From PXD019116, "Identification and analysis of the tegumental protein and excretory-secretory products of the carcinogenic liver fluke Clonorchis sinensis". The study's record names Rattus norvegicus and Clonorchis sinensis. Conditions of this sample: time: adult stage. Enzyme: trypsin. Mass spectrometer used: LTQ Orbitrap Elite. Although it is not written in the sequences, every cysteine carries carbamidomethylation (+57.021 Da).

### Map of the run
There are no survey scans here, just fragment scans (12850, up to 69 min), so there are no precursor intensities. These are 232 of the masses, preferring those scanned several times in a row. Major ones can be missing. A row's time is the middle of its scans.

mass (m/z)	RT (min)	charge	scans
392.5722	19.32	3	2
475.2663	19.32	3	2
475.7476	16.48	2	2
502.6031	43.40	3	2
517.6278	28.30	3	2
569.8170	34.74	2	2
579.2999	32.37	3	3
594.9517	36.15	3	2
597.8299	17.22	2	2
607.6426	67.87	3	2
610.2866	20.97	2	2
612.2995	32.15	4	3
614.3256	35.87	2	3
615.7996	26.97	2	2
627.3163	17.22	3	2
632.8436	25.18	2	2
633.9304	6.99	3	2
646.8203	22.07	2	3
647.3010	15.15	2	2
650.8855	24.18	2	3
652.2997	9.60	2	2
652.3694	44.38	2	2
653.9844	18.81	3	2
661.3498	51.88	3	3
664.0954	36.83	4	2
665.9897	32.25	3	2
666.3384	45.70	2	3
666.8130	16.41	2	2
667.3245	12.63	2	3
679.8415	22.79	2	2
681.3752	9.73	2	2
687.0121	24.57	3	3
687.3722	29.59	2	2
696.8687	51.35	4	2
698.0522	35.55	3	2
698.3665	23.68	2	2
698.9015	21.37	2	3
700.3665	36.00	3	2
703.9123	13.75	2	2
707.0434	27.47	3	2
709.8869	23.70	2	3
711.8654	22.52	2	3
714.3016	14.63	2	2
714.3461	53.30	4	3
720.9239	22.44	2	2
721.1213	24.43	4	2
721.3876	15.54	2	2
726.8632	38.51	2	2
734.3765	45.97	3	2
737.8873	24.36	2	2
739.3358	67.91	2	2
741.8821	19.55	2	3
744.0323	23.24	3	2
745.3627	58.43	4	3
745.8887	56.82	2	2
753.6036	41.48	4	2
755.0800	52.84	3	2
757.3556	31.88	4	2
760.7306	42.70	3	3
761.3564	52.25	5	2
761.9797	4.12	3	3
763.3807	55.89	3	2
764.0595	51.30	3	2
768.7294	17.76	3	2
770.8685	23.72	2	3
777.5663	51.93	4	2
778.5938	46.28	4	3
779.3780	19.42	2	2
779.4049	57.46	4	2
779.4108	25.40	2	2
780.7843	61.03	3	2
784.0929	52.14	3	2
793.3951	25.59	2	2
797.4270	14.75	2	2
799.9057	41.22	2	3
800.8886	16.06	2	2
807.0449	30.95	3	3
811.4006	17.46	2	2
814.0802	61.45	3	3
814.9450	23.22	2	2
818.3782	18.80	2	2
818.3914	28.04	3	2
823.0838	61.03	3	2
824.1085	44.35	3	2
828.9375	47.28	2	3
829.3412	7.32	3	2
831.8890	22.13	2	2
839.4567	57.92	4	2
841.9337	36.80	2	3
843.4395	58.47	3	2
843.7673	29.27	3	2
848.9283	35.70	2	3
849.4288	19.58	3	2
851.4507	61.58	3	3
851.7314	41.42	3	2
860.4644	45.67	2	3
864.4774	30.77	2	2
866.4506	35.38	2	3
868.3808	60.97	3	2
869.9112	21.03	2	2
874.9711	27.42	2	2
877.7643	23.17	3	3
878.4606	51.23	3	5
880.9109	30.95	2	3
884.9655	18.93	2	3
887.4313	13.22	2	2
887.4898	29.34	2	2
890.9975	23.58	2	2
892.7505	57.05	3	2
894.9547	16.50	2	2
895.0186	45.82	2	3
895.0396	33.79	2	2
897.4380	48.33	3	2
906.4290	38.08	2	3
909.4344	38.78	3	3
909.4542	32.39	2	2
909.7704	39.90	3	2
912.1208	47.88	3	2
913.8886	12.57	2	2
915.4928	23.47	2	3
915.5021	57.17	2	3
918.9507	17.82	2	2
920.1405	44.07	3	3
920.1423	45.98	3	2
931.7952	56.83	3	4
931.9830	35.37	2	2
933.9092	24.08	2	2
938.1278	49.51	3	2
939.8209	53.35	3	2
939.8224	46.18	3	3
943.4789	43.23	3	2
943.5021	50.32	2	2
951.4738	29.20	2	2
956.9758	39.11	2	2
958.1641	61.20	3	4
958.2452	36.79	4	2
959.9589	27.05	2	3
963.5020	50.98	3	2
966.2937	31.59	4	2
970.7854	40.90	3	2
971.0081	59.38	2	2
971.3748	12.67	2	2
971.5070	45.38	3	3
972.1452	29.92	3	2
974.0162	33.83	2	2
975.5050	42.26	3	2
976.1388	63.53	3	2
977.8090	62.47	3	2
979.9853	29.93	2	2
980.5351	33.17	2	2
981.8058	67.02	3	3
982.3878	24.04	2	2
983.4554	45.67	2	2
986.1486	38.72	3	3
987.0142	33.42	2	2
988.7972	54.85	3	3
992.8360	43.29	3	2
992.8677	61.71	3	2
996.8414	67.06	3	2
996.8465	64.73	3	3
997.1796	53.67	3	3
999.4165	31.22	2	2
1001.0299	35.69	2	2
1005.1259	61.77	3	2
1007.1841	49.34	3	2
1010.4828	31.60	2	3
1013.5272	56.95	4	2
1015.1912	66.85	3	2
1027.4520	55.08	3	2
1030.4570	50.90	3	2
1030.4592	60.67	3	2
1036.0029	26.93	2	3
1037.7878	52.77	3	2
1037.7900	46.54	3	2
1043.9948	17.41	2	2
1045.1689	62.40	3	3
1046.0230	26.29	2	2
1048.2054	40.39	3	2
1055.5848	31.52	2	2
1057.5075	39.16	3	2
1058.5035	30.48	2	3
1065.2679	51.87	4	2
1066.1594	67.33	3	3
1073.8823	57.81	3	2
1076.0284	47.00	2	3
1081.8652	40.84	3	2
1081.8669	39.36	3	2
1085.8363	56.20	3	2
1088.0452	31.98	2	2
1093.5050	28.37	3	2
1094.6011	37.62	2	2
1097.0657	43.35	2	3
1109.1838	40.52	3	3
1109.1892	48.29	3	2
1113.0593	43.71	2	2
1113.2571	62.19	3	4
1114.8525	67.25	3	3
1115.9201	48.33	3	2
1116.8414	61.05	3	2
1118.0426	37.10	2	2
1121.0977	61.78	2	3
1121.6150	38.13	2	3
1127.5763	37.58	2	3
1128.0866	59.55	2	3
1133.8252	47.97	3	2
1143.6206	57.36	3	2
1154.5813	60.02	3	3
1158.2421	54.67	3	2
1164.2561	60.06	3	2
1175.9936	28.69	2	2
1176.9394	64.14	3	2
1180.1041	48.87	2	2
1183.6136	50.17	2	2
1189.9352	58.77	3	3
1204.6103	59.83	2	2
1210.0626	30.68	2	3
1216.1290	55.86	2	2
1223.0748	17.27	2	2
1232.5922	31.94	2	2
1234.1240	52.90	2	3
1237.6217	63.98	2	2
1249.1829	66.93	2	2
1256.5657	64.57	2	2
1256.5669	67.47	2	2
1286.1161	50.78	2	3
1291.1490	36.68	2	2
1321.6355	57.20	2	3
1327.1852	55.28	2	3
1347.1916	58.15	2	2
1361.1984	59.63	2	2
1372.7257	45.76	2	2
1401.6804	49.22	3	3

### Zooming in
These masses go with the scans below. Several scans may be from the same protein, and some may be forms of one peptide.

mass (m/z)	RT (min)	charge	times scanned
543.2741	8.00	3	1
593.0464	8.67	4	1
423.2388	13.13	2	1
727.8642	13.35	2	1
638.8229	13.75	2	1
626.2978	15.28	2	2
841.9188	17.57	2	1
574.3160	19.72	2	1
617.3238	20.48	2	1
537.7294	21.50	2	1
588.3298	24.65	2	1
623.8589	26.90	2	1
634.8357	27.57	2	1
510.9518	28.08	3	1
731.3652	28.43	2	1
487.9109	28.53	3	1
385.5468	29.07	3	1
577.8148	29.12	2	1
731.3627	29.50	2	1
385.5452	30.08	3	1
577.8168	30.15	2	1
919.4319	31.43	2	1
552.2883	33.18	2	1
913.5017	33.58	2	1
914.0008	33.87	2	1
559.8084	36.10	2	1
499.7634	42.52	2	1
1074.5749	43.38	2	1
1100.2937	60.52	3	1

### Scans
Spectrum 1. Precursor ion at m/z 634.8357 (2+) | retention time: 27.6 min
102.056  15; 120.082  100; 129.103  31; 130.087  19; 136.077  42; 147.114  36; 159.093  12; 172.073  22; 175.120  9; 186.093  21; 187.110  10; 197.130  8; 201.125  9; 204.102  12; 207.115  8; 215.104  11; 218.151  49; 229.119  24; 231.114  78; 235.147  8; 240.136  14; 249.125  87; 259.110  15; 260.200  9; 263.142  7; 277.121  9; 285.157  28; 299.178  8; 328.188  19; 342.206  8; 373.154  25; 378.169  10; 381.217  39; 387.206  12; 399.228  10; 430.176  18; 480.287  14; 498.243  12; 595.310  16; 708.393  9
Peak assignments: 147.114 y1 +K; 218.151 y2 +A; 381.217 y3 +Y; 480.287 y4 +V; 595.310 y5 +D; 708.393 y6 +I; 277.121 b2 +EF; 129.103 y1-H2O; 130.087 y1-NH3; 201.125 y2-NH3; 259.110 b2-H2O; 373.154 b3-H2O; 430.176 b4-H2O; 102.056 a1; 249.125 a2; 172.073 internal NG; 187.110 internal DV-CO; 215.104 internal DV; 229.119 internal ID; 235.147 internal VY-CO; 263.142 internal VY; 285.157 internal NGL; 328.188 internal IDV; 342.206 internal LID; 378.169 internal DVY; 399.228 internal GLID; 120.082 Imm-F; 136.077 Imm-Y
ID: EFNGLIDVYAK
Est. probability: 99%
Protein: ADP/ATP translocase (CSKR_114088, A0A419PXQ8)

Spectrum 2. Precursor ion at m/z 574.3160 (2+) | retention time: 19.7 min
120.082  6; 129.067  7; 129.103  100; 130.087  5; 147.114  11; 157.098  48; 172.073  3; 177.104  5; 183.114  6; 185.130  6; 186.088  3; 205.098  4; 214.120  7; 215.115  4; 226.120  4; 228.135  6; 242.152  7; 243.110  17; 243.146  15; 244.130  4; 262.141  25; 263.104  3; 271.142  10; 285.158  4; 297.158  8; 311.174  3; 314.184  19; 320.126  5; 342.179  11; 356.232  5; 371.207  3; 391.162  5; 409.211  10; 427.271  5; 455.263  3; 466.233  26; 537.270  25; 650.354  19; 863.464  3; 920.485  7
Peak assignments: 147.114 y1 +K; 262.141 y2 +D; 409.211 y3 +F; 466.233 y4 +G; 537.270 y5 +A; 650.354 y6 +L; 863.464 y9 +GGV; 920.485 y10 +G; 157.098 b2 +GV; 228.135 b3 +A; 285.158 b4 +G; 342.179 b5 +G; 130.087 y1-NH3; 244.130 y2-H2O; 129.103 a2; 314.184 a5; 129.067 internal AG; 172.073 internal GGG; 177.104 internal GF-CO; 185.130 internal LA; 186.088 internal AGG; 205.098 internal GF; 214.120 internal GGV; 242.152 internal LAG; 243.110 internal AGGG; 263.104 internal FD; 271.142 internal GGGV; 320.126 internal GFD; 391.162 internal AGFD; 120.082 Imm-F
ID: GVAGGGVLAGFDK
Est. probability: 99%
Protein: ADP/ATP translocase (CSKR_114088, A0A419PXQ8)

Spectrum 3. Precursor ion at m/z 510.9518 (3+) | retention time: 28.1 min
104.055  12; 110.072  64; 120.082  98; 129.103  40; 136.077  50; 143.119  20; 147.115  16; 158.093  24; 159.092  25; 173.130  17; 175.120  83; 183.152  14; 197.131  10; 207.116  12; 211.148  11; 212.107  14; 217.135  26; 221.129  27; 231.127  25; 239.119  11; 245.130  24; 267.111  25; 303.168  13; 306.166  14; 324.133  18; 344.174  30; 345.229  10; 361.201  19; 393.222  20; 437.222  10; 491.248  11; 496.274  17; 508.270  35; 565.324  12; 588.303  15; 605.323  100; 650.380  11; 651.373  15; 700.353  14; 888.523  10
Peak assignments: 175.120 y1 +R; 361.201 y2 +W; 508.270 y3 +F; 605.323 y4 +P; 303.168 y4++; 888.523 y7 +GIL; 700.353 b6; 158.093 y1-NH3; 344.174 y2-NH3; 491.248 y3-NH3; 588.303 y4-NH3; 496.274 b4-H2O; 221.129 a2; 183.152 internal LP-CO; 211.148 internal LP; 217.135 internal PF-CO; 245.130 internal PF; 267.111 internal HE; 324.133 internal HEG; 110.072 Imm-H; 120.082 Imm-F; 159.092 Imm-W
ID: TFKHEGILPFWR
Est. probability: 99%
Protein: ADP/ATP translocase (CSKR_114088, A0A419PXQ8)

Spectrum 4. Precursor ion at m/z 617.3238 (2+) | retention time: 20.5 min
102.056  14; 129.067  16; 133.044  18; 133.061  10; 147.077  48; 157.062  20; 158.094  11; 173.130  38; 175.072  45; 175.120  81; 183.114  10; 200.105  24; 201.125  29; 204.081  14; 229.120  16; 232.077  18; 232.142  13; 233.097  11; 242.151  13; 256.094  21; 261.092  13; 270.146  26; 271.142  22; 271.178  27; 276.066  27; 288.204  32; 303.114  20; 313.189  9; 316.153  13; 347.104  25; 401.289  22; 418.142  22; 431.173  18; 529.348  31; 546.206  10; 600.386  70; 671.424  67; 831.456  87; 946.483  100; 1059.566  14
Peak assignments: 175.120 y1 +R; 288.204 y2 +L; 401.289 y3 +I; 529.348 y4 +Q; 600.386 y5 +A; 671.424 y6 +A; 831.456 y7 +C; 946.483 y8 +D; 1059.566 y9 +L; 175.072 b2 +SS; 158.094 y1-NH3; 271.178 y2-NH3; 157.062 b2-H2O; 270.146 b3-H2O; 147.077 a2; 173.130 internal SL-CO; 183.114 internal SL-H2O; 200.105 internal AQ; 201.125 internal SL; 204.081 internal CA-CO; 229.120 internal LD; 232.077 internal CA; 242.151 internal QI; 271.142 internal AAQ; 276.066 internal DC; 303.114 internal CAA; 313.189 internal AQI; 316.153 internal SLD; 347.104 internal DCA; 418.142 internal DCAA; 431.173 internal CAAQ; 133.044 Imm-C(cam)
ID: SSLDCAAQILR
Est. probability: 99%
Protein: Solute carrier family 25 (Mitochondrial adenine nucleotide translocator) member 4/5/6/31 (CLF_112959, G7YXC3)

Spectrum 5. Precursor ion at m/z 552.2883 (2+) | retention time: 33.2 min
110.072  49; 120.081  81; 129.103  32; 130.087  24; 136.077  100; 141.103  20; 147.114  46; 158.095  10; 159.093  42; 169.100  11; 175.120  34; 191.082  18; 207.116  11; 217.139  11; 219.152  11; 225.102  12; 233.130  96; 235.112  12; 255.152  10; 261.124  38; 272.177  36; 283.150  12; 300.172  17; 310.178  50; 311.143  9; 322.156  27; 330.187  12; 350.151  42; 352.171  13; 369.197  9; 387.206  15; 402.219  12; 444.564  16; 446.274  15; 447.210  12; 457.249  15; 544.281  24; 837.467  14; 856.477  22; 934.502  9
Peak assignments: 147.114 y1 +K; 310.178 y2 +Y; 457.249 y3 +F; 544.281 y4 +S; 261.124 b2 +PY; 447.210 b3 +W; 129.103 y1-H2O; 130.087 y1-NH3; 233.130 a2; 207.116 internal SF-CO; 235.112 internal SF; 272.177 internal WI-CO; 300.172 internal WI; 311.143 internal FY; 322.156 internal YW-CO; 350.151 internal YW; 369.197 internal WIS-H2O; 387.206 internal WIS; 120.081 Imm-F; 136.077 Imm-Y; 159.093 Imm-W
ID: PYWISFYK
Est. probability: 99%
Protein: ADP/ATP translocase (CSKR_114088, A0A419PXQ8)

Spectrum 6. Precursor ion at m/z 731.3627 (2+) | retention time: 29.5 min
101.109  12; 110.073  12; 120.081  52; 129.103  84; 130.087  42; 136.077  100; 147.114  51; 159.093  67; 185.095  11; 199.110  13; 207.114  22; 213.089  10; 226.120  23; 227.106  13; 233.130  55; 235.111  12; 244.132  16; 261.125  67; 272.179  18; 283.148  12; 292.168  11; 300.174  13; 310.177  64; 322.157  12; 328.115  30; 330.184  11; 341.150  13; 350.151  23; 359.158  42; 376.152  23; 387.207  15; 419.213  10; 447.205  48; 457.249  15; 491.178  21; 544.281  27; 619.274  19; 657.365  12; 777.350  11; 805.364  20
Relative to scan 5, the neutral mass is about 358.15 Da heavier. Shared peaks include that scan's y1, y2, y3 and y4. Moved by the same mass: scan 5's b2 to 619.274 (b5 here), b3 to 805.364 (b6 here).
Peak assignments: 147.114 y1 +K; 310.177 y2 +Y; 457.249 y3 +F; 544.281 y4 +S; 657.365 y5 +I; 244.132 b2 +KD; 359.158 b3 +D; 619.274 b5 +PY; 805.364 b6 +W; 129.103 y1-H2O; 130.087 y1-NH3; 292.168 y2-H2O; 226.120 b2-H2O; 227.106 b2-NH3; 341.150 b3-H2O; 101.109 a1; 185.095 internal DP-CO; 207.114 internal SF-CO; 213.089 internal DP; 233.130 internal PY-CO; 235.111 internal SF; 261.125 internal PY; 272.179 internal WI-CO; 300.174 internal WI; 322.157 internal YW-CO; 328.115 internal DDP; 350.151 internal YW; 376.152 internal DPY; 387.207 internal WIS; 447.205 internal PYW; 491.178 internal DDPY; 120.081 Imm-F; 136.077 Imm-Y; 159.093 Imm-W
ID: KDDPYWISFYK
Est. probability: 99%
Protein: ADP/ATP translocase (CSKR_114088, A0A419PXQ8)

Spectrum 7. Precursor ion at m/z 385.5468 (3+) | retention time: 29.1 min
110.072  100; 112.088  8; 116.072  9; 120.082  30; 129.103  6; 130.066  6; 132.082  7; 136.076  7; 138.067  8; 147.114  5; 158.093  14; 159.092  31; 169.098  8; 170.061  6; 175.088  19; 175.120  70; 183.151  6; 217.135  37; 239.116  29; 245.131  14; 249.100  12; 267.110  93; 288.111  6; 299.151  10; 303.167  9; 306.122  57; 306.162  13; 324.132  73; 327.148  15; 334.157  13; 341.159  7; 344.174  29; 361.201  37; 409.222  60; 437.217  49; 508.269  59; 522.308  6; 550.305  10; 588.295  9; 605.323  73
Relative to scan 3, the neutral mass is about 376.21 Da lighter. The peaks in common include scan 3's y1, y2, y3, y4 and y4++. Shifted by that mass: scan 3's b6 to 324.132 (b3 here).
Peak assignments: 175.120 y1 +R; 361.201 y2 +W; 508.269 y3 +F; 605.323 y4 +P; 303.167 y4++; 267.110 b2 +HE; 324.132 b3 +G; 437.217 b4 +I; 550.305 b5 +L; 158.093 y1-NH3; 344.174 y2-NH3; 588.295 y4-NH3; 249.100 b2-H2O; 306.122 b3-H2O; 239.116 a2; 409.222 a4; 522.308 a5; 217.135 internal PF-CO; 245.131 internal PF; 306.162 internal FW-CO; 334.157 internal FW; 110.072 Imm-H; 112.088 Imm-R-NH3; 120.082 Imm-F; 159.092 Imm-W
ID: HEGILPFWR
Est. probability: 99%
Protein: ADP/ATP translocase (CSKR_114088, A0A419PXQ8)

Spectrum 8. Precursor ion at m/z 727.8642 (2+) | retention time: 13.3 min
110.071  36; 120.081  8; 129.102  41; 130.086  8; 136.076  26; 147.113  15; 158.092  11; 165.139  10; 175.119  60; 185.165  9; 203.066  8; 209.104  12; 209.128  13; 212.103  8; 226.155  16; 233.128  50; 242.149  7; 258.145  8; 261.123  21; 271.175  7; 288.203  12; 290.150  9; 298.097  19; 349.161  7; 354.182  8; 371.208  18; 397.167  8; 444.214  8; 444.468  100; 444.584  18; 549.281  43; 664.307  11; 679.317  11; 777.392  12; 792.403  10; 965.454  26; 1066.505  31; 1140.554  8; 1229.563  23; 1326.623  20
Peak assignments: 175.119 y1 +R; 288.203 y2 +I; 549.281 y4 +CT; 664.307 y5 +D; 777.392 y6 +I; 965.454 y8 +GM; 1066.505 y9 +T; 1229.563 y10 +Y; 1326.623 y11 +P; 226.155 b2 +KP; 158.092 y1-NH3; 271.175 y2-NH3; 209.128 b2-NH3; 371.208 b3-H2O; 233.128 internal PY-CO; 261.123 internal PY; 136.076 Imm-Y
ID: KPYTGMIDCTIR
Est. probability: 99%
Protein: Solute carrier family 25 (Mitochondrial adenine nucleotide translocator) member 4/5/6/31 (CLF_112959, G7YXC3)

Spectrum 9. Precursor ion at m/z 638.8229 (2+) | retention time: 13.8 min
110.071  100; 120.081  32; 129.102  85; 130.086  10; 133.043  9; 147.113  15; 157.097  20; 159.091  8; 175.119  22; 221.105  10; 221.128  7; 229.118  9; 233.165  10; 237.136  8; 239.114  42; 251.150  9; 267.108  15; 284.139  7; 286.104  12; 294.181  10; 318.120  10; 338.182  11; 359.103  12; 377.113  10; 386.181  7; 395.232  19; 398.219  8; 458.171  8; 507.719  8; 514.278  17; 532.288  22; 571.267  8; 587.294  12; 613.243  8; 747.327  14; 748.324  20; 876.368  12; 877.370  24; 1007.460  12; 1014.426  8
Peak assignments: 147.113 y1 +K; 294.181 y2 +F; 395.232 y3 +T; 532.288 y4 +H; 1007.460 y8; 157.097 b2 +GV; 130.086 y1-NH3; 514.278 y4-H2O; 129.102 a2; 221.105 internal HT-H2O; 229.118 internal ID; 237.136 internal VH; 239.114 internal HT; 338.182 internal TVH; 359.103 internal DCT-H2O; 377.113 internal DCT; 386.181 internal HTF; 110.071 Imm-H; 120.081 Imm-F; 133.043 Imm-C(cam)
ID: GVIDCTVHTFK
Est. probability: 99%
Protein: ADP/ATP translocase (CSKR_114088, A0A419PXQ8)
Likely co-fragmented peptide: FLHECPWER, 2+, precursor 637.29. Ions: 175.119 y1; 398.219 b3; 587.294 y4; 747.327 y5; 876.368 y6

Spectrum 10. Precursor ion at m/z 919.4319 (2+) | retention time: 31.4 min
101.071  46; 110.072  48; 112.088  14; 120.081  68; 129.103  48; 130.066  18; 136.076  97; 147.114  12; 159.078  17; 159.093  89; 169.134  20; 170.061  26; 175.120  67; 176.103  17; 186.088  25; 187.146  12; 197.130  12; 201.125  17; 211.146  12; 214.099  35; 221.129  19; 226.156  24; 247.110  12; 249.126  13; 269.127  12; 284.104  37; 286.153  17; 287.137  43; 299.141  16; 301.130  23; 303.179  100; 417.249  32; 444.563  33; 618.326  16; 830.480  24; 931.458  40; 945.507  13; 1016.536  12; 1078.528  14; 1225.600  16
Peak assignments: 175.120 y1 +R; 303.179 y2 +Q; 618.326 y5 +SLD; 830.480 y7 +VL; 945.507 y8 +D; 1016.536 y9 +A; 301.130 b2 +WN; 286.153 y2-NH3; 284.104 b2-NH3; 201.125 internal LS; 101.071 Imm-Q; 112.088 Imm-R-NH3; 136.076 Imm-Y; 159.093 Imm-W
ID: WNYNDEADVLSLDQR
Est. probability: 99%
Protein: Glucosidase II subunit alpha (CLF_109741, G7YJR2)

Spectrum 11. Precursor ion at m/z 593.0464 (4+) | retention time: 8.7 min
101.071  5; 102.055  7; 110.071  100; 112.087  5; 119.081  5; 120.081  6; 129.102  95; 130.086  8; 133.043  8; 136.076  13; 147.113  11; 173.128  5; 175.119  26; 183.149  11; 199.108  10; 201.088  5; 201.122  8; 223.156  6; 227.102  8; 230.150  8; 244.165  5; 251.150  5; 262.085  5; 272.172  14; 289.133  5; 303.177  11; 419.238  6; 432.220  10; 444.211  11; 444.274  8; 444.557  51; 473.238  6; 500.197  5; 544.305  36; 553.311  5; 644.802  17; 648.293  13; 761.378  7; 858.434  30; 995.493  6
Peak assignments: 175.119 y1 +R; 303.177 y2 +Q; 432.220 y3 +E; 648.293 y5 +TD; 761.378 y6 +I; 858.434 y7 +P; 995.493 y8 +H; 199.108 b2-NH3; 500.197 internal PESAD; 101.071 Imm-Q; 102.055 Imm-E; 110.071 Imm-H; 112.087 Imm-R-NH3
ID: KSSTTKPESADLEHPITDEQR
Est. probability: 90%
Protein: Uncharacterized protein (CSKR_111624, A0A8T1MEF6)

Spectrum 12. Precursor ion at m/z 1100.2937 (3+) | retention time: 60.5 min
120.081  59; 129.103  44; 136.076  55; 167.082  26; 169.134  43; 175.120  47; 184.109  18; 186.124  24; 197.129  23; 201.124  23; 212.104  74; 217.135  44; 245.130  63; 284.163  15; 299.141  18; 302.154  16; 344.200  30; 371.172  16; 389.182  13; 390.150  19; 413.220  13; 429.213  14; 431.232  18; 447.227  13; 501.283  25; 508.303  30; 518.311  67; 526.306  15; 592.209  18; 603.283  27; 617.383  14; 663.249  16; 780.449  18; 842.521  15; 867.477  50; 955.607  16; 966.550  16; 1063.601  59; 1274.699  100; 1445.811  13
Peak assignments: none
ID: unassigned

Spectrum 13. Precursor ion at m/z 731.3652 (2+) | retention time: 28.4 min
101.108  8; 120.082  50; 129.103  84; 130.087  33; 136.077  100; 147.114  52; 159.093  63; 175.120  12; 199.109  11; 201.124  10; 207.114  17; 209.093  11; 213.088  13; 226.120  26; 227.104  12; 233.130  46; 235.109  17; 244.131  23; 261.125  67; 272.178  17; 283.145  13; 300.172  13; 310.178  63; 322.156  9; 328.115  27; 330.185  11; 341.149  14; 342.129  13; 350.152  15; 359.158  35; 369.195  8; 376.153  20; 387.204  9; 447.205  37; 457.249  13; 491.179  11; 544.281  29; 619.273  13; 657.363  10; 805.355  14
The same precursor as scan 6. Recurring here: scan 6's b3, b5, b6, y1, y2, y3, y4 and y5.
Peak assignments: 147.114 y1 +K; 310.178 y2 +Y; 457.249 y3 +F; 544.281 y4 +S; 657.363 y5 +I; 244.131 b2 +KD; 359.158 b3 +D; 619.273 b5 +PY; 805.355 b6 +W; 129.103 y1-H2O; 130.087 y1-NH3; 226.120 b2-H2O; 227.104 b2-NH3; 341.149 b3-H2O; 342.129 b3-NH3; 101.108 a1; 201.124 internal IS; 207.114 internal SF-CO; 213.088 internal DP; 233.130 internal PY-CO; 235.109 internal SF; 261.125 internal PY; 272.178 internal WI-CO; 300.172 internal WI; 322.156 internal YW-CO; 328.115 internal DDP; 350.152 internal YW; 369.195 internal WIS-H2O; 376.153 internal DPY; 387.204 internal WIS; 447.205 internal PYW; 491.179 internal DDPY; 120.082 Imm-F; 136.077 Imm-Y; 159.093 Imm-W
ID: KDDPYWISFYK
Est. probability: 99%
Protein: ADP/ATP translocase (CSKR_114088, A0A419PXQ8)

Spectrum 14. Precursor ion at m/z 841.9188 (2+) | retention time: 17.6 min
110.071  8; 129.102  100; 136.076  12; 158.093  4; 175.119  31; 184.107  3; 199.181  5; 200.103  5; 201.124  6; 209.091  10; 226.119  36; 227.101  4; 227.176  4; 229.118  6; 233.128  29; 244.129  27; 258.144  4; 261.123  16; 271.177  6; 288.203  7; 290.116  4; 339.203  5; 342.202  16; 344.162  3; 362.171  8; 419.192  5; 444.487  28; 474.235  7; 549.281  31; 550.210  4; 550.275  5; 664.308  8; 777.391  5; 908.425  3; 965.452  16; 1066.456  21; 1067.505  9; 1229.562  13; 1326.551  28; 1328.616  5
Compared with scan 8, this peptide measures about 228.11 Da heavier. The peaks in common include that scan's y1, y2, y4, y5, y6, y8 and y10.
Peak assignments: 175.119 y1 +R; 288.203 y2 +I; 549.281 y4 +CT; 664.308 y5 +D; 777.391 y6 +I; 908.425 y7 +M; 965.452 y8 +G; 1229.562 y10 +YT; 229.118 b2 +LD; 158.093 y1-NH3; 271.177 y2-NH3; 339.203 b3-H2O; 201.124 a2; 290.116 internal TGM; 344.162 internal PYT-H2O; 362.171 internal PYT; 419.192 internal PYTG; 136.076 Imm-Y
ID: LDKPYTGMIDCTIR
Est. probability: 99%
Protein: Solute carrier family 25 (Mitochondrial adenine nucleotide translocator) member 4/5/6/31 (CLF_112959, G7YXC3)

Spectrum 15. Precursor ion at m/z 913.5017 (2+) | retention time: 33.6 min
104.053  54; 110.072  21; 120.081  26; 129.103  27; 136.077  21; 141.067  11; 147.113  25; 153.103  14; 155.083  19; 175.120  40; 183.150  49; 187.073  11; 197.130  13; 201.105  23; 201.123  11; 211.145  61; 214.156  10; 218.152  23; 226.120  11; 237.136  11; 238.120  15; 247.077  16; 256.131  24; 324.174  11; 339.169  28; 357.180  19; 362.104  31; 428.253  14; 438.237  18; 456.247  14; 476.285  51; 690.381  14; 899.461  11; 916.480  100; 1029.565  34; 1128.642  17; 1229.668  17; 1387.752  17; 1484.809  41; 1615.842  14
Peak assignments: 175.120 y1 +R; 476.285 y4 +TSL; 690.381 y6 +VD; 916.480 y8 +PE; 1029.565 y9 +L; 1128.642 y10 +V; 1387.752 y13 +GTT; 1484.809 y14 +P; 1615.842 y15 +M; 211.145 b2 +LP; 324.174 b3-H2O; 183.150 a2; 155.083 internal PG; 201.123 internal TV; 238.120 internal PGT-H2O; 256.131 internal PGT; 357.180 internal PGTT; 456.247 internal PGTTV; 104.053 Imm-M
ID: LPMPGTTVLPEVDTSLR
Est. probability: 99%
Protein: Glucosidase II subunit alpha (CLF_109741, G7YJR2)

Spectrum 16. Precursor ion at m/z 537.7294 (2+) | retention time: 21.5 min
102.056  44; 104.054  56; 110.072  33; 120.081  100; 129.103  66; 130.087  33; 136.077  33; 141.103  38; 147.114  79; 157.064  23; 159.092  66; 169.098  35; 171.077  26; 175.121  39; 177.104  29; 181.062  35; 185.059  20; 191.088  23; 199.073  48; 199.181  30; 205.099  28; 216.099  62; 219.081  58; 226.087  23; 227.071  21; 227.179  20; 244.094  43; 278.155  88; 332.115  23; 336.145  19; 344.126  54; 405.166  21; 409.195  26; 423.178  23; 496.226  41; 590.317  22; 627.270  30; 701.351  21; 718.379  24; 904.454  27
Peak assignments: 147.114 y1 +K; 278.155 y2 +M; 409.195 y3 +M; 496.226 y4 +S; 627.270 y5 +M; 244.094 b2 +NE; 129.103 y1-H2O; 130.087 y1-NH3; 216.099 a2; 102.056 Imm-E; 104.054 Imm-M; 120.081 Imm-F
ID: NEGFMSMMK
Est. probability: 99%
Protein: ADP/ATP translocase (CSKR_114088, A0A419PXQ8)

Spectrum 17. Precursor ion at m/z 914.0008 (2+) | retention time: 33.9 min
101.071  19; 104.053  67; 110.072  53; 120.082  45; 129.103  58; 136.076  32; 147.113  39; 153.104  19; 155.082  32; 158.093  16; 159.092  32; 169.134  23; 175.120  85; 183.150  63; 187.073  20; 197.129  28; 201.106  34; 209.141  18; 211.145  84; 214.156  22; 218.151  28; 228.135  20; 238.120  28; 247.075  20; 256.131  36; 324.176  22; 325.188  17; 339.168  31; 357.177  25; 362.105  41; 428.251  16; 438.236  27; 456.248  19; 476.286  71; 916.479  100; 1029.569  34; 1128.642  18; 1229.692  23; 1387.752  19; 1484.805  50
Peak assignments: 175.120 y1 +R; 476.286 y4 +TSL; 916.479 y8; 1029.569 y9 +L; 1128.642 y10 +V; 1229.692 y11 +T; 1387.752 y13 +GT; 1484.805 y14 +P; 211.145 b2 +LP; 158.093 y1-NH3; 324.176 b3-H2O; 183.150 a2; 155.082 internal PG; 238.120 internal PGT-H2O; 256.131 internal PGT; 357.177 internal PGTT; 456.248 internal PGTTV; 104.053 Imm-M
ID: LPMPGTTVLPEVDTSLR as its M+1 isotope
Est. probability: 99%
Protein: Glucosidase II subunit alpha (CLF_109741, G7YJR2)

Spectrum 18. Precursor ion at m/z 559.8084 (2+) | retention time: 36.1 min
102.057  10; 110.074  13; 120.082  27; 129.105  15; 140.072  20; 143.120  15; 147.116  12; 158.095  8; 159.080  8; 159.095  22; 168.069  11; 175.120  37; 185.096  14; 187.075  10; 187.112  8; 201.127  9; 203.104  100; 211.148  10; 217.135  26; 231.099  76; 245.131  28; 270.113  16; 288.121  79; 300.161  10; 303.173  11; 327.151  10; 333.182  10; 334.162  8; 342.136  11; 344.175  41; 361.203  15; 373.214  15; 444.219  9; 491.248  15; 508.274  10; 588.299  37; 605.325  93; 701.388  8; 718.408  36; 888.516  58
Peak assignments: 175.120 y1 +R; 361.203 y2 +W; 508.274 y3 +F; 605.325 y4 +P; 718.408 y5 +I; 888.516 y7 +GI; 231.099 b2 +TE; 288.121 b3 +G; 158.095 y1-NH3; 344.175 y2-NH3; 491.248 y3-NH3; 588.299 y4-NH3; 701.388 y5-NH3; 270.113 b3-H2O; 203.104 a2; 187.075 internal EG; 217.135 internal PF-CO; 245.131 internal PF; 300.161 internal EGI; 102.057 Imm-E; 120.082 Imm-F; 159.095 Imm-W
ID: TEGIIPFWR
Est. probability: 99%
Protein: Solute carrier family 25 (Mitochondrial adenine nucleotide translocator) member 4/5/6/31 (CLF_112959, G7YXC3)

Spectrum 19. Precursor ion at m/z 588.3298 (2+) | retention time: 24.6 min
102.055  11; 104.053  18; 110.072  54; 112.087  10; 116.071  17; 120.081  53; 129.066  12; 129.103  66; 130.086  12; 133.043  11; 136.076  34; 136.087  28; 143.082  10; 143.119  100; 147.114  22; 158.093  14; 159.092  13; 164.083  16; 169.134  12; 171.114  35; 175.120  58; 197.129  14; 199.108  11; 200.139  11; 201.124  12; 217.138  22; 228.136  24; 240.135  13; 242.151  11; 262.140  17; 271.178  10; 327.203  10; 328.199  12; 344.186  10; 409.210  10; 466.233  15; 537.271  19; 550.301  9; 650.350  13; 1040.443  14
Peak assignments: 147.114 y1 +K; 262.140 y2 +D; 409.210 y3 +F; 466.233 y4 +G; 537.271 y5 +A; 650.350 y6 +L; 171.114 b2 +GI; 242.151 b3 +A; 129.103 y1-H2O; 130.086 y1-NH3; 143.119 a2; 228.136 internal AGV; 120.081 Imm-F
ID: GIAGAGVLAGFDK
Est. probability: 99%
Protein: Solute carrier family 25 (Mitochondrial adenine nucleotide translocator) member 4/5/6/31 (CLF_112959, G7YXC3)

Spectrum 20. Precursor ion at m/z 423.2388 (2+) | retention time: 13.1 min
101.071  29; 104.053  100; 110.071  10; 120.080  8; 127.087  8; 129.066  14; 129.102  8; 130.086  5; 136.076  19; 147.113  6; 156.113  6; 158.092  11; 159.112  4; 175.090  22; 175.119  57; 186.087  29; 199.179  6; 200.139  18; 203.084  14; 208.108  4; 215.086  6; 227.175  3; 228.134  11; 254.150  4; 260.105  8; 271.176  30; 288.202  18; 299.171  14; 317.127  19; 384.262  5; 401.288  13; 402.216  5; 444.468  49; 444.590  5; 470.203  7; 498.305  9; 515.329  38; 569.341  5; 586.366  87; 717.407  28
Peak assignments: 175.119 y1 +R; 288.202 y2 +L; 401.288 y3 +I; 515.329 y4 +N; 586.366 y5 +A; 717.407 y6 +M; 129.066 b2 +GA; 260.105 b3 +M; 158.092 y1-NH3; 271.176 y2-NH3; 384.262 y3-NH3; 498.305 y4-NH3; 569.341 y5-NH3; 101.071 a2; 175.090 internal AM-CO; 186.087 internal AN; 199.179 internal IL-CO; 200.139 internal NI-CO; 203.084 internal AM; 227.175 internal IL; 228.134 internal NI; 299.171 internal ANI; 317.127 internal MAN; 104.053 Imm-M
ID: GAMANILR
Est. probability: 99%
Protein: ADP/ATP translocase (CSKR_114088, A0A419PXQ8)

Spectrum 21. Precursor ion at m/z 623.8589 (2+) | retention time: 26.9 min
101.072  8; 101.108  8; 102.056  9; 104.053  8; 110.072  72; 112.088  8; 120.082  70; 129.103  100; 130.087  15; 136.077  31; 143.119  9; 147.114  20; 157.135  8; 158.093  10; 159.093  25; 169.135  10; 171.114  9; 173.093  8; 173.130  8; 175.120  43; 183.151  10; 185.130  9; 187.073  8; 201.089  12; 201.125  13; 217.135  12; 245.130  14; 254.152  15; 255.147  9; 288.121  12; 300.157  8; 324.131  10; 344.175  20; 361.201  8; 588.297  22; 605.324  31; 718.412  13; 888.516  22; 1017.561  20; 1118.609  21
Compared with scan 18, the neutral mass is about 128.10 Da heavier. Shared peaks include that scan's y1, y2, y4, y5 and y7.
Peak assignments: 175.120 y1 +R; 361.201 y2 +W; 605.324 y4 +PF; 718.412 y5 +I; 888.516 y7 +GI; 1017.561 y8 +E; 1118.609 y9 +T; 158.093 y1-NH3; 344.175 y2-NH3; 588.297 y4-NH3; 101.108 a1; 143.119 internal GI-CO; 171.114 internal GI; 187.073 internal EG; 217.135 internal PF-CO; 245.130 internal PF; 288.121 internal TEG; 300.157 internal EGI; 102.056 Imm-E; 112.088 Imm-R-NH3; 120.082 Imm-F; 159.093 Imm-W
ID: KTEGIIPFWR
Est. probability: 99%
Protein: Solute carrier family 25 (Mitochondrial adenine nucleotide translocator) member 4/5/6/31 (CLF_112959, G7YXC3)

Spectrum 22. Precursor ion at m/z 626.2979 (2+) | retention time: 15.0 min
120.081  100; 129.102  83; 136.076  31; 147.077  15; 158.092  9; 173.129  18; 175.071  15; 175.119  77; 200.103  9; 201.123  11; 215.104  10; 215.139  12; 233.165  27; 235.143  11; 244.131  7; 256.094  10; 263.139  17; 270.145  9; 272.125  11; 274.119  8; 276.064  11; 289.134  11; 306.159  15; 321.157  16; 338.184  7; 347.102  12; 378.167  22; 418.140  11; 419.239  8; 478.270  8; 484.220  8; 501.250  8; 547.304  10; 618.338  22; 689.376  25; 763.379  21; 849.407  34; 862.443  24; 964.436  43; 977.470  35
Peak assignments: 175.119 y1 +R; 306.159 y2 +M; 419.239 y3 +I; 547.304 y4 +Q; 618.338 y5 +A; 689.376 y6 +A; 849.407 y7 +C; 964.436 y8 +D; 175.071 b2 +SS; 158.092 y1-NH3; 289.134 y2-NH3; 270.145 b3-H2O; 147.077 a2; 347.102 internal DCA; 418.140 internal DCAA
ID: SSIDCAAQIMR
Est. probability: 99%
Protein: ADP/ATP translocase (CSKR_114088, A0A419PXQ8)

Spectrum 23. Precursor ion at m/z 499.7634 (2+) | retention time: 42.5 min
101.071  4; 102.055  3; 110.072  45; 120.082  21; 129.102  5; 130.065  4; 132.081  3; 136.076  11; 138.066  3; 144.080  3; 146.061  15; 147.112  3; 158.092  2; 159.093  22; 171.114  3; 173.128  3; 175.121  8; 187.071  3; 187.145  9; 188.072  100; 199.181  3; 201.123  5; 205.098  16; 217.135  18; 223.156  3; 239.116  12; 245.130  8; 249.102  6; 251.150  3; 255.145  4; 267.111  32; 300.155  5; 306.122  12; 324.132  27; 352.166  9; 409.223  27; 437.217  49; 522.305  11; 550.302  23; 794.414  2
Against scan 7, the neutral mass is about 156.11 Da lighter. Recurring here: scan 7's b2, b3, b4 and b5. Moved by the same mass: scan 7's y2 to 205.098 (y1 here), y3 to 352.166 (y2 here).
Peak assignments: 205.098 y1 +W; 352.166 y2 +F; 267.111 b2 +HE; 324.132 b3 +G; 437.217 b4 +I; 550.302 b5 +L; 249.102 b2-H2O; 306.122 b3-H2O; 239.116 a2; 409.223 a4; 522.305 a5; 171.114 internal GI; 187.071 internal EG; 217.135 internal PF-CO; 245.130 internal PF; 300.155 internal EGI; 102.055 Imm-E; 110.072 Imm-H; 120.082 Imm-F; 159.093 Imm-W
ID: HEGILPFW
Est. probability: 99%
Protein: ADP/ATP translocase (CSKR_114088, A0A419PXQ8)

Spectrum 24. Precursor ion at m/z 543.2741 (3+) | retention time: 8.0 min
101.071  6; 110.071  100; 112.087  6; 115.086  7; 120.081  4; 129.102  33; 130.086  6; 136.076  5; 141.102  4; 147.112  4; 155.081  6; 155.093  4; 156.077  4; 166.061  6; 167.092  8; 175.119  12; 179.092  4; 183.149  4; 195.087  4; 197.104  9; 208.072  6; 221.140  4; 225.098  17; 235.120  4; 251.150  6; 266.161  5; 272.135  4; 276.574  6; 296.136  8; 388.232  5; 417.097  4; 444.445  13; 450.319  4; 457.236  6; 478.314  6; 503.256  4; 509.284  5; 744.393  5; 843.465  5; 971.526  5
Peak assignments: 175.119 y1 +R; 388.232 y3 +VN; 503.256 y4 +D; 744.393 y6 +QL; 843.465 y7 +V; 971.526 y8 +Q; 225.098 b2 +SH; 296.136 b3 +A; 272.135 y2-NH3; 197.104 a2; 101.071 Imm-Q; 110.071 Imm-H; 112.087 Imm-R-NH3
ID: SHASHHQVQLDVNR
Est. probability: 99%
Protein: T-cell immunomodulatory protein (CLF_100672, H2KNS4)

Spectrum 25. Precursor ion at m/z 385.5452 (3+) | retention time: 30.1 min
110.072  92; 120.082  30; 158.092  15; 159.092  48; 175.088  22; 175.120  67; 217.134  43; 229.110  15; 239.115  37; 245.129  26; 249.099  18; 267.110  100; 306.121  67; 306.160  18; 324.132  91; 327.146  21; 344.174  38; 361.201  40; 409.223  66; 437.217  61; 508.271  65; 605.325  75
Same precursor as scan 7. Recurring here: scan 7's b2, b3, b4, y1, y2, y3 and y4.
Peak assignments: 175.120 y1 +R; 361.201 y2 +W; 508.271 y3 +F; 605.325 y4 +P; 267.110 b2 +HE; 324.132 b3 +G; 437.217 b4 +I; 158.092 y1-NH3; 344.174 y2-NH3; 249.099 b2-H2O; 306.121 b3-H2O; 239.115 a2; 409.223 a4; 217.134 internal PF-CO; 245.129 internal PF; 110.072 Imm-H; 120.082 Imm-F; 159.092 Imm-W
ID: HEGILPFWR
Est. probability: 99%
Protein: ADP/ATP translocase (CSKR_114088, A0A419PXQ8)

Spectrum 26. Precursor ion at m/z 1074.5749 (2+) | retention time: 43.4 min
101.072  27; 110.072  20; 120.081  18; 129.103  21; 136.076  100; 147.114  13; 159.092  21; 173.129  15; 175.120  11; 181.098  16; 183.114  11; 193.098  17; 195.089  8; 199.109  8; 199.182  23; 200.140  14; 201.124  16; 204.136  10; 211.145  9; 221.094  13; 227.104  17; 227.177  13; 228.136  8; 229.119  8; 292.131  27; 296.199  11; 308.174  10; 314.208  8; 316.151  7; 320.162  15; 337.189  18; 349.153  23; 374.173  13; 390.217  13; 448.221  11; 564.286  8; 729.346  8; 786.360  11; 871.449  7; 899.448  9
Peak assignments: none
ID: not identified

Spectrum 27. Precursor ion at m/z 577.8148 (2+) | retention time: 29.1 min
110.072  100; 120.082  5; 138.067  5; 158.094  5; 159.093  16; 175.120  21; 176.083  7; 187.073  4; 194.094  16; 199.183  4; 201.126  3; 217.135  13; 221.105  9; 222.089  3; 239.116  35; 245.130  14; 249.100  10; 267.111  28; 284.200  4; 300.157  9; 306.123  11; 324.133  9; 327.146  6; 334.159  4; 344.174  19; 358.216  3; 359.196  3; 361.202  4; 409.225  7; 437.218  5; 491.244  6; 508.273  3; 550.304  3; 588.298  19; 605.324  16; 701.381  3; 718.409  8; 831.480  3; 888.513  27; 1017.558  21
The same neutral mass as scan 25, in a different charge state. Recurring here: that scan's b2, b3, b4, y1, y2, y3 and y4.
Peak assignments: 175.120 y1 +R; 361.202 y2 +W; 508.273 y3 +F; 605.324 y4 +P; 718.409 y5 +L; 888.513 y7 +GI; 1017.558 y8 +E; 267.111 b2 +HE; 324.133 b3 +G; 437.218 b4 +I; 550.304 b5 +L; 158.094 y1-NH3; 344.174 y2-NH3; 491.244 y3-NH3; 588.298 y4-NH3; 701.381 y5-NH3; 249.100 b2-H2O; 306.123 b3-H2O; 239.116 a2; 409.225 a4; 187.073 internal EG; 217.135 internal PF-CO; 245.130 internal PF; 284.200 internal GIL; 300.157 internal EGI; 334.159 internal FW; 358.216 internal LPF; 110.072 Imm-H; 120.082 Imm-F; 159.093 Imm-W
ID: HEGILPFWR
Est. probability: 99%
Protein: ADP/ATP translocase (CSKR_114088, A0A419PXQ8)

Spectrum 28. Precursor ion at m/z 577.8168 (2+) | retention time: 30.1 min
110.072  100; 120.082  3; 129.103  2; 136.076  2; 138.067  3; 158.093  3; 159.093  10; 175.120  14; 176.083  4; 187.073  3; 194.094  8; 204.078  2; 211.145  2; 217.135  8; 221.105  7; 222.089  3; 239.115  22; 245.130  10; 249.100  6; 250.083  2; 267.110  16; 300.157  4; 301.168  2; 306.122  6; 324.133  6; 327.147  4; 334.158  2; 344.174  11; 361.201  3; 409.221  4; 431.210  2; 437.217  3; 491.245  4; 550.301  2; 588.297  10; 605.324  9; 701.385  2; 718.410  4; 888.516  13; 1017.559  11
Same neutral mass as scan 7, at another charge. Recurring here: scan 7's b2, b3, b4, b5, y1, y2 and y4.
Peak assignments: 175.120 y1 +R; 361.201 y2 +W; 605.324 y4 +PF; 718.410 y5 +L; 888.516 y7 +GI; 1017.559 y8 +E; 267.110 b2 +HE; 324.133 b3 +G; 437.217 b4 +I; 550.301 b5 +L; 158.093 y1-NH3; 344.174 y2-NH3; 491.245 y3-NH3; 588.297 y4-NH3; 701.385 y5-NH3; 249.100 b2-H2O; 306.122 b3-H2O; 239.115 a2; 409.221 a4; 187.073 internal EG; 211.145 internal LP; 217.135 internal PF-CO; 245.130 internal PF; 300.157 internal EGI; 334.158 internal FW; 431.210 internal PFW; 110.072 Imm-H; 120.082 Imm-F; 159.093 Imm-W
ID: HEGILPFWR
Est. probability: 99%
Protein: ADP/ATP translocase (CSKR_114088, A0A419PXQ8)

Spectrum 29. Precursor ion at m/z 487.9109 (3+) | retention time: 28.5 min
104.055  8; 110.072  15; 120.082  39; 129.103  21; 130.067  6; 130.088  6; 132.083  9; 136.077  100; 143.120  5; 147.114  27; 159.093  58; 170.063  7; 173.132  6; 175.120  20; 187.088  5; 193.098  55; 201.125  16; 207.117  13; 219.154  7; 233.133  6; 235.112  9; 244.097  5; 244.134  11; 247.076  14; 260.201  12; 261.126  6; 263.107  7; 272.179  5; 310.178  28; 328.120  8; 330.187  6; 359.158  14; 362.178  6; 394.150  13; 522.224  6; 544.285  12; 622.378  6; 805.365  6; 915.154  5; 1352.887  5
Same neutral mass as scan 6, in a different charge state. Shared peaks include that scan's b2, b3, b6, y1, y2 and y4.
Peak assignments: 147.114 y1 +K; 310.178 y2 +Y; 544.285 y4 +SF; 244.134 b2 +KD; 359.158 b3 +D; 805.365 b6 +PYW; 129.103 y1-H2O; 130.088 y1-NH3; 173.132 internal IS-CO; 201.125 internal IS; 207.117 internal SF-CO; 233.133 internal PY-CO; 235.112 internal SF; 261.126 internal PY; 328.120 internal DDP; 120.082 Imm-F; 136.077 Imm-Y; 159.093 Imm-W
ID: KDDPYWISFYK
Est. probability: 99%
Protein: ADP/ATP translocase (CSKR_114088, A0A419PXQ8)

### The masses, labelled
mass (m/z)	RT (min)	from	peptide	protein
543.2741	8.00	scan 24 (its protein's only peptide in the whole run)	SHASHHQVQLDVNR	T-cell immunomodulatory protein (H2KNS4) (rests on one peptide)
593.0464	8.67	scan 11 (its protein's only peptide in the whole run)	KSSTTKPESADLEHPITDEQR	Uncharacterized protein (A0A8T1MEF6) (rests on one peptide)
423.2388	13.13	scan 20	GAMANILR	ADP/ATP translocase (A0A419PXQ8)
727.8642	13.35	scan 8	KPYTGMIDCTIR	Solute carrier family 25 (Mitochondrial adenine nucleotide translocator) member 4/5/6/31 (G7YXC3)
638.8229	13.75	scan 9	GVIDCTVHTFK	ADP/ATP translocase (A0A419PXQ8)
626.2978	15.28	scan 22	SSIDCAAQIMR	ADP/ATP translocase (A0A419PXQ8)
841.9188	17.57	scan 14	LDKPYTGMIDCTIR	Solute carrier family 25 (Mitochondrial adenine nucleotide translocator) member 4/5/6/31 (G7YXC3)
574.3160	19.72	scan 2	GVAGGGVLAGFDK	ADP/ATP translocase (A0A419PXQ8)
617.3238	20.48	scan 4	SSLDCAAQILR	Solute carrier family 25 (Mitochondrial adenine nucleotide translocator) member 4/5/6/31 (G7YXC3)
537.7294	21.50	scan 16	NEGFMSMMK	ADP/ATP translocase (A0A419PXQ8)
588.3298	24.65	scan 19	GIAGAGVLAGFDK	Solute carrier family 25 (Mitochondrial adenine nucleotide translocator) member 4/5/6/31 (G7YXC3)
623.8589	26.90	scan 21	KTEGIIPFWR	Solute carrier family 25 (Mitochondrial adenine nucleotide translocator) member 4/5/6/31 (G7YXC3)
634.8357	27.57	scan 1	EFNGLIDVYAK	ADP/ATP translocase (A0A419PXQ8)
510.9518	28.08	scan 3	TFKHEGILPFWR	ADP/ATP translocase (A0A419PXQ8)
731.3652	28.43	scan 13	KDDPYWISFYK	ADP/ATP translocase (A0A419PXQ8)
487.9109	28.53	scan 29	KDDPYWISFYK	ADP/ATP translocase (A0A419PXQ8)
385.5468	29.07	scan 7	HEGILPFWR	ADP/ATP translocase (A0A419PXQ8)
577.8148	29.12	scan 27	HEGILPFWR	ADP/ATP translocase (A0A419PXQ8)
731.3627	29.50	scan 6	KDDPYWISFYK	ADP/ATP translocase (A0A419PXQ8)
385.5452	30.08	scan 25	HEGILPFWR	ADP/ATP translocase (A0A419PXQ8)
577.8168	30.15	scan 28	HEGILPFWR	ADP/ATP translocase (A0A419PXQ8)
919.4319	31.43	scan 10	WNYNDEADVLSLDQR	Glucosidase II subunit alpha (G7YJR2)
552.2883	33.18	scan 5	PYWISFYK	ADP/ATP translocase (A0A419PXQ8)
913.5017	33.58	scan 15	LPMPGTTVLPEVDTSLR	Glucosidase II subunit alpha (G7YJR2)
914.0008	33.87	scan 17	LPMPGTTVLPEVDTSLR as its M+1 isotope	Glucosidase II subunit alpha (G7YJR2)
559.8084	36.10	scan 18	TEGIIPFWR	Solute carrier family 25 (Mitochondrial adenine nucleotide translocator) member 4/5/6/31 (G7YXC3)
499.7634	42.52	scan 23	HEGILPFW	ADP/ATP translocase (A0A419PXQ8)
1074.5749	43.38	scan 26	not assigned	-
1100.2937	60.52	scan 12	not assigned	-

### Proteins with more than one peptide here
- Scans 1, 2, 3, 5, 6, 7, 9, 13, 16, 20, 22, 23, 25, 27, 28 and 29: 11 peptides of ADP/ATP translocase (CSKR_114088, A0A419PXQ8). These scans cover residues 59-78, 109-119, 159-169 and 255-295 of its 311 residues.
- Scans 4, 8, 14, 18, 19 and 21: 6 peptides of Solute carrier family 25 (Mitochondrial adenine nucleotide translocator) member 4/5/6/31 (CLF_112959, G7YXC3). These scans cover residues 57-70, 73-82, 260-270 and 288-300 of its 798 residues.
- Scans 10, 15 and 17: 2 peptides of Glucosidase II subunit alpha (CLF_109741, G7YJR2). These scans cover residues 470-484 and 952-968 of its 1397 residues.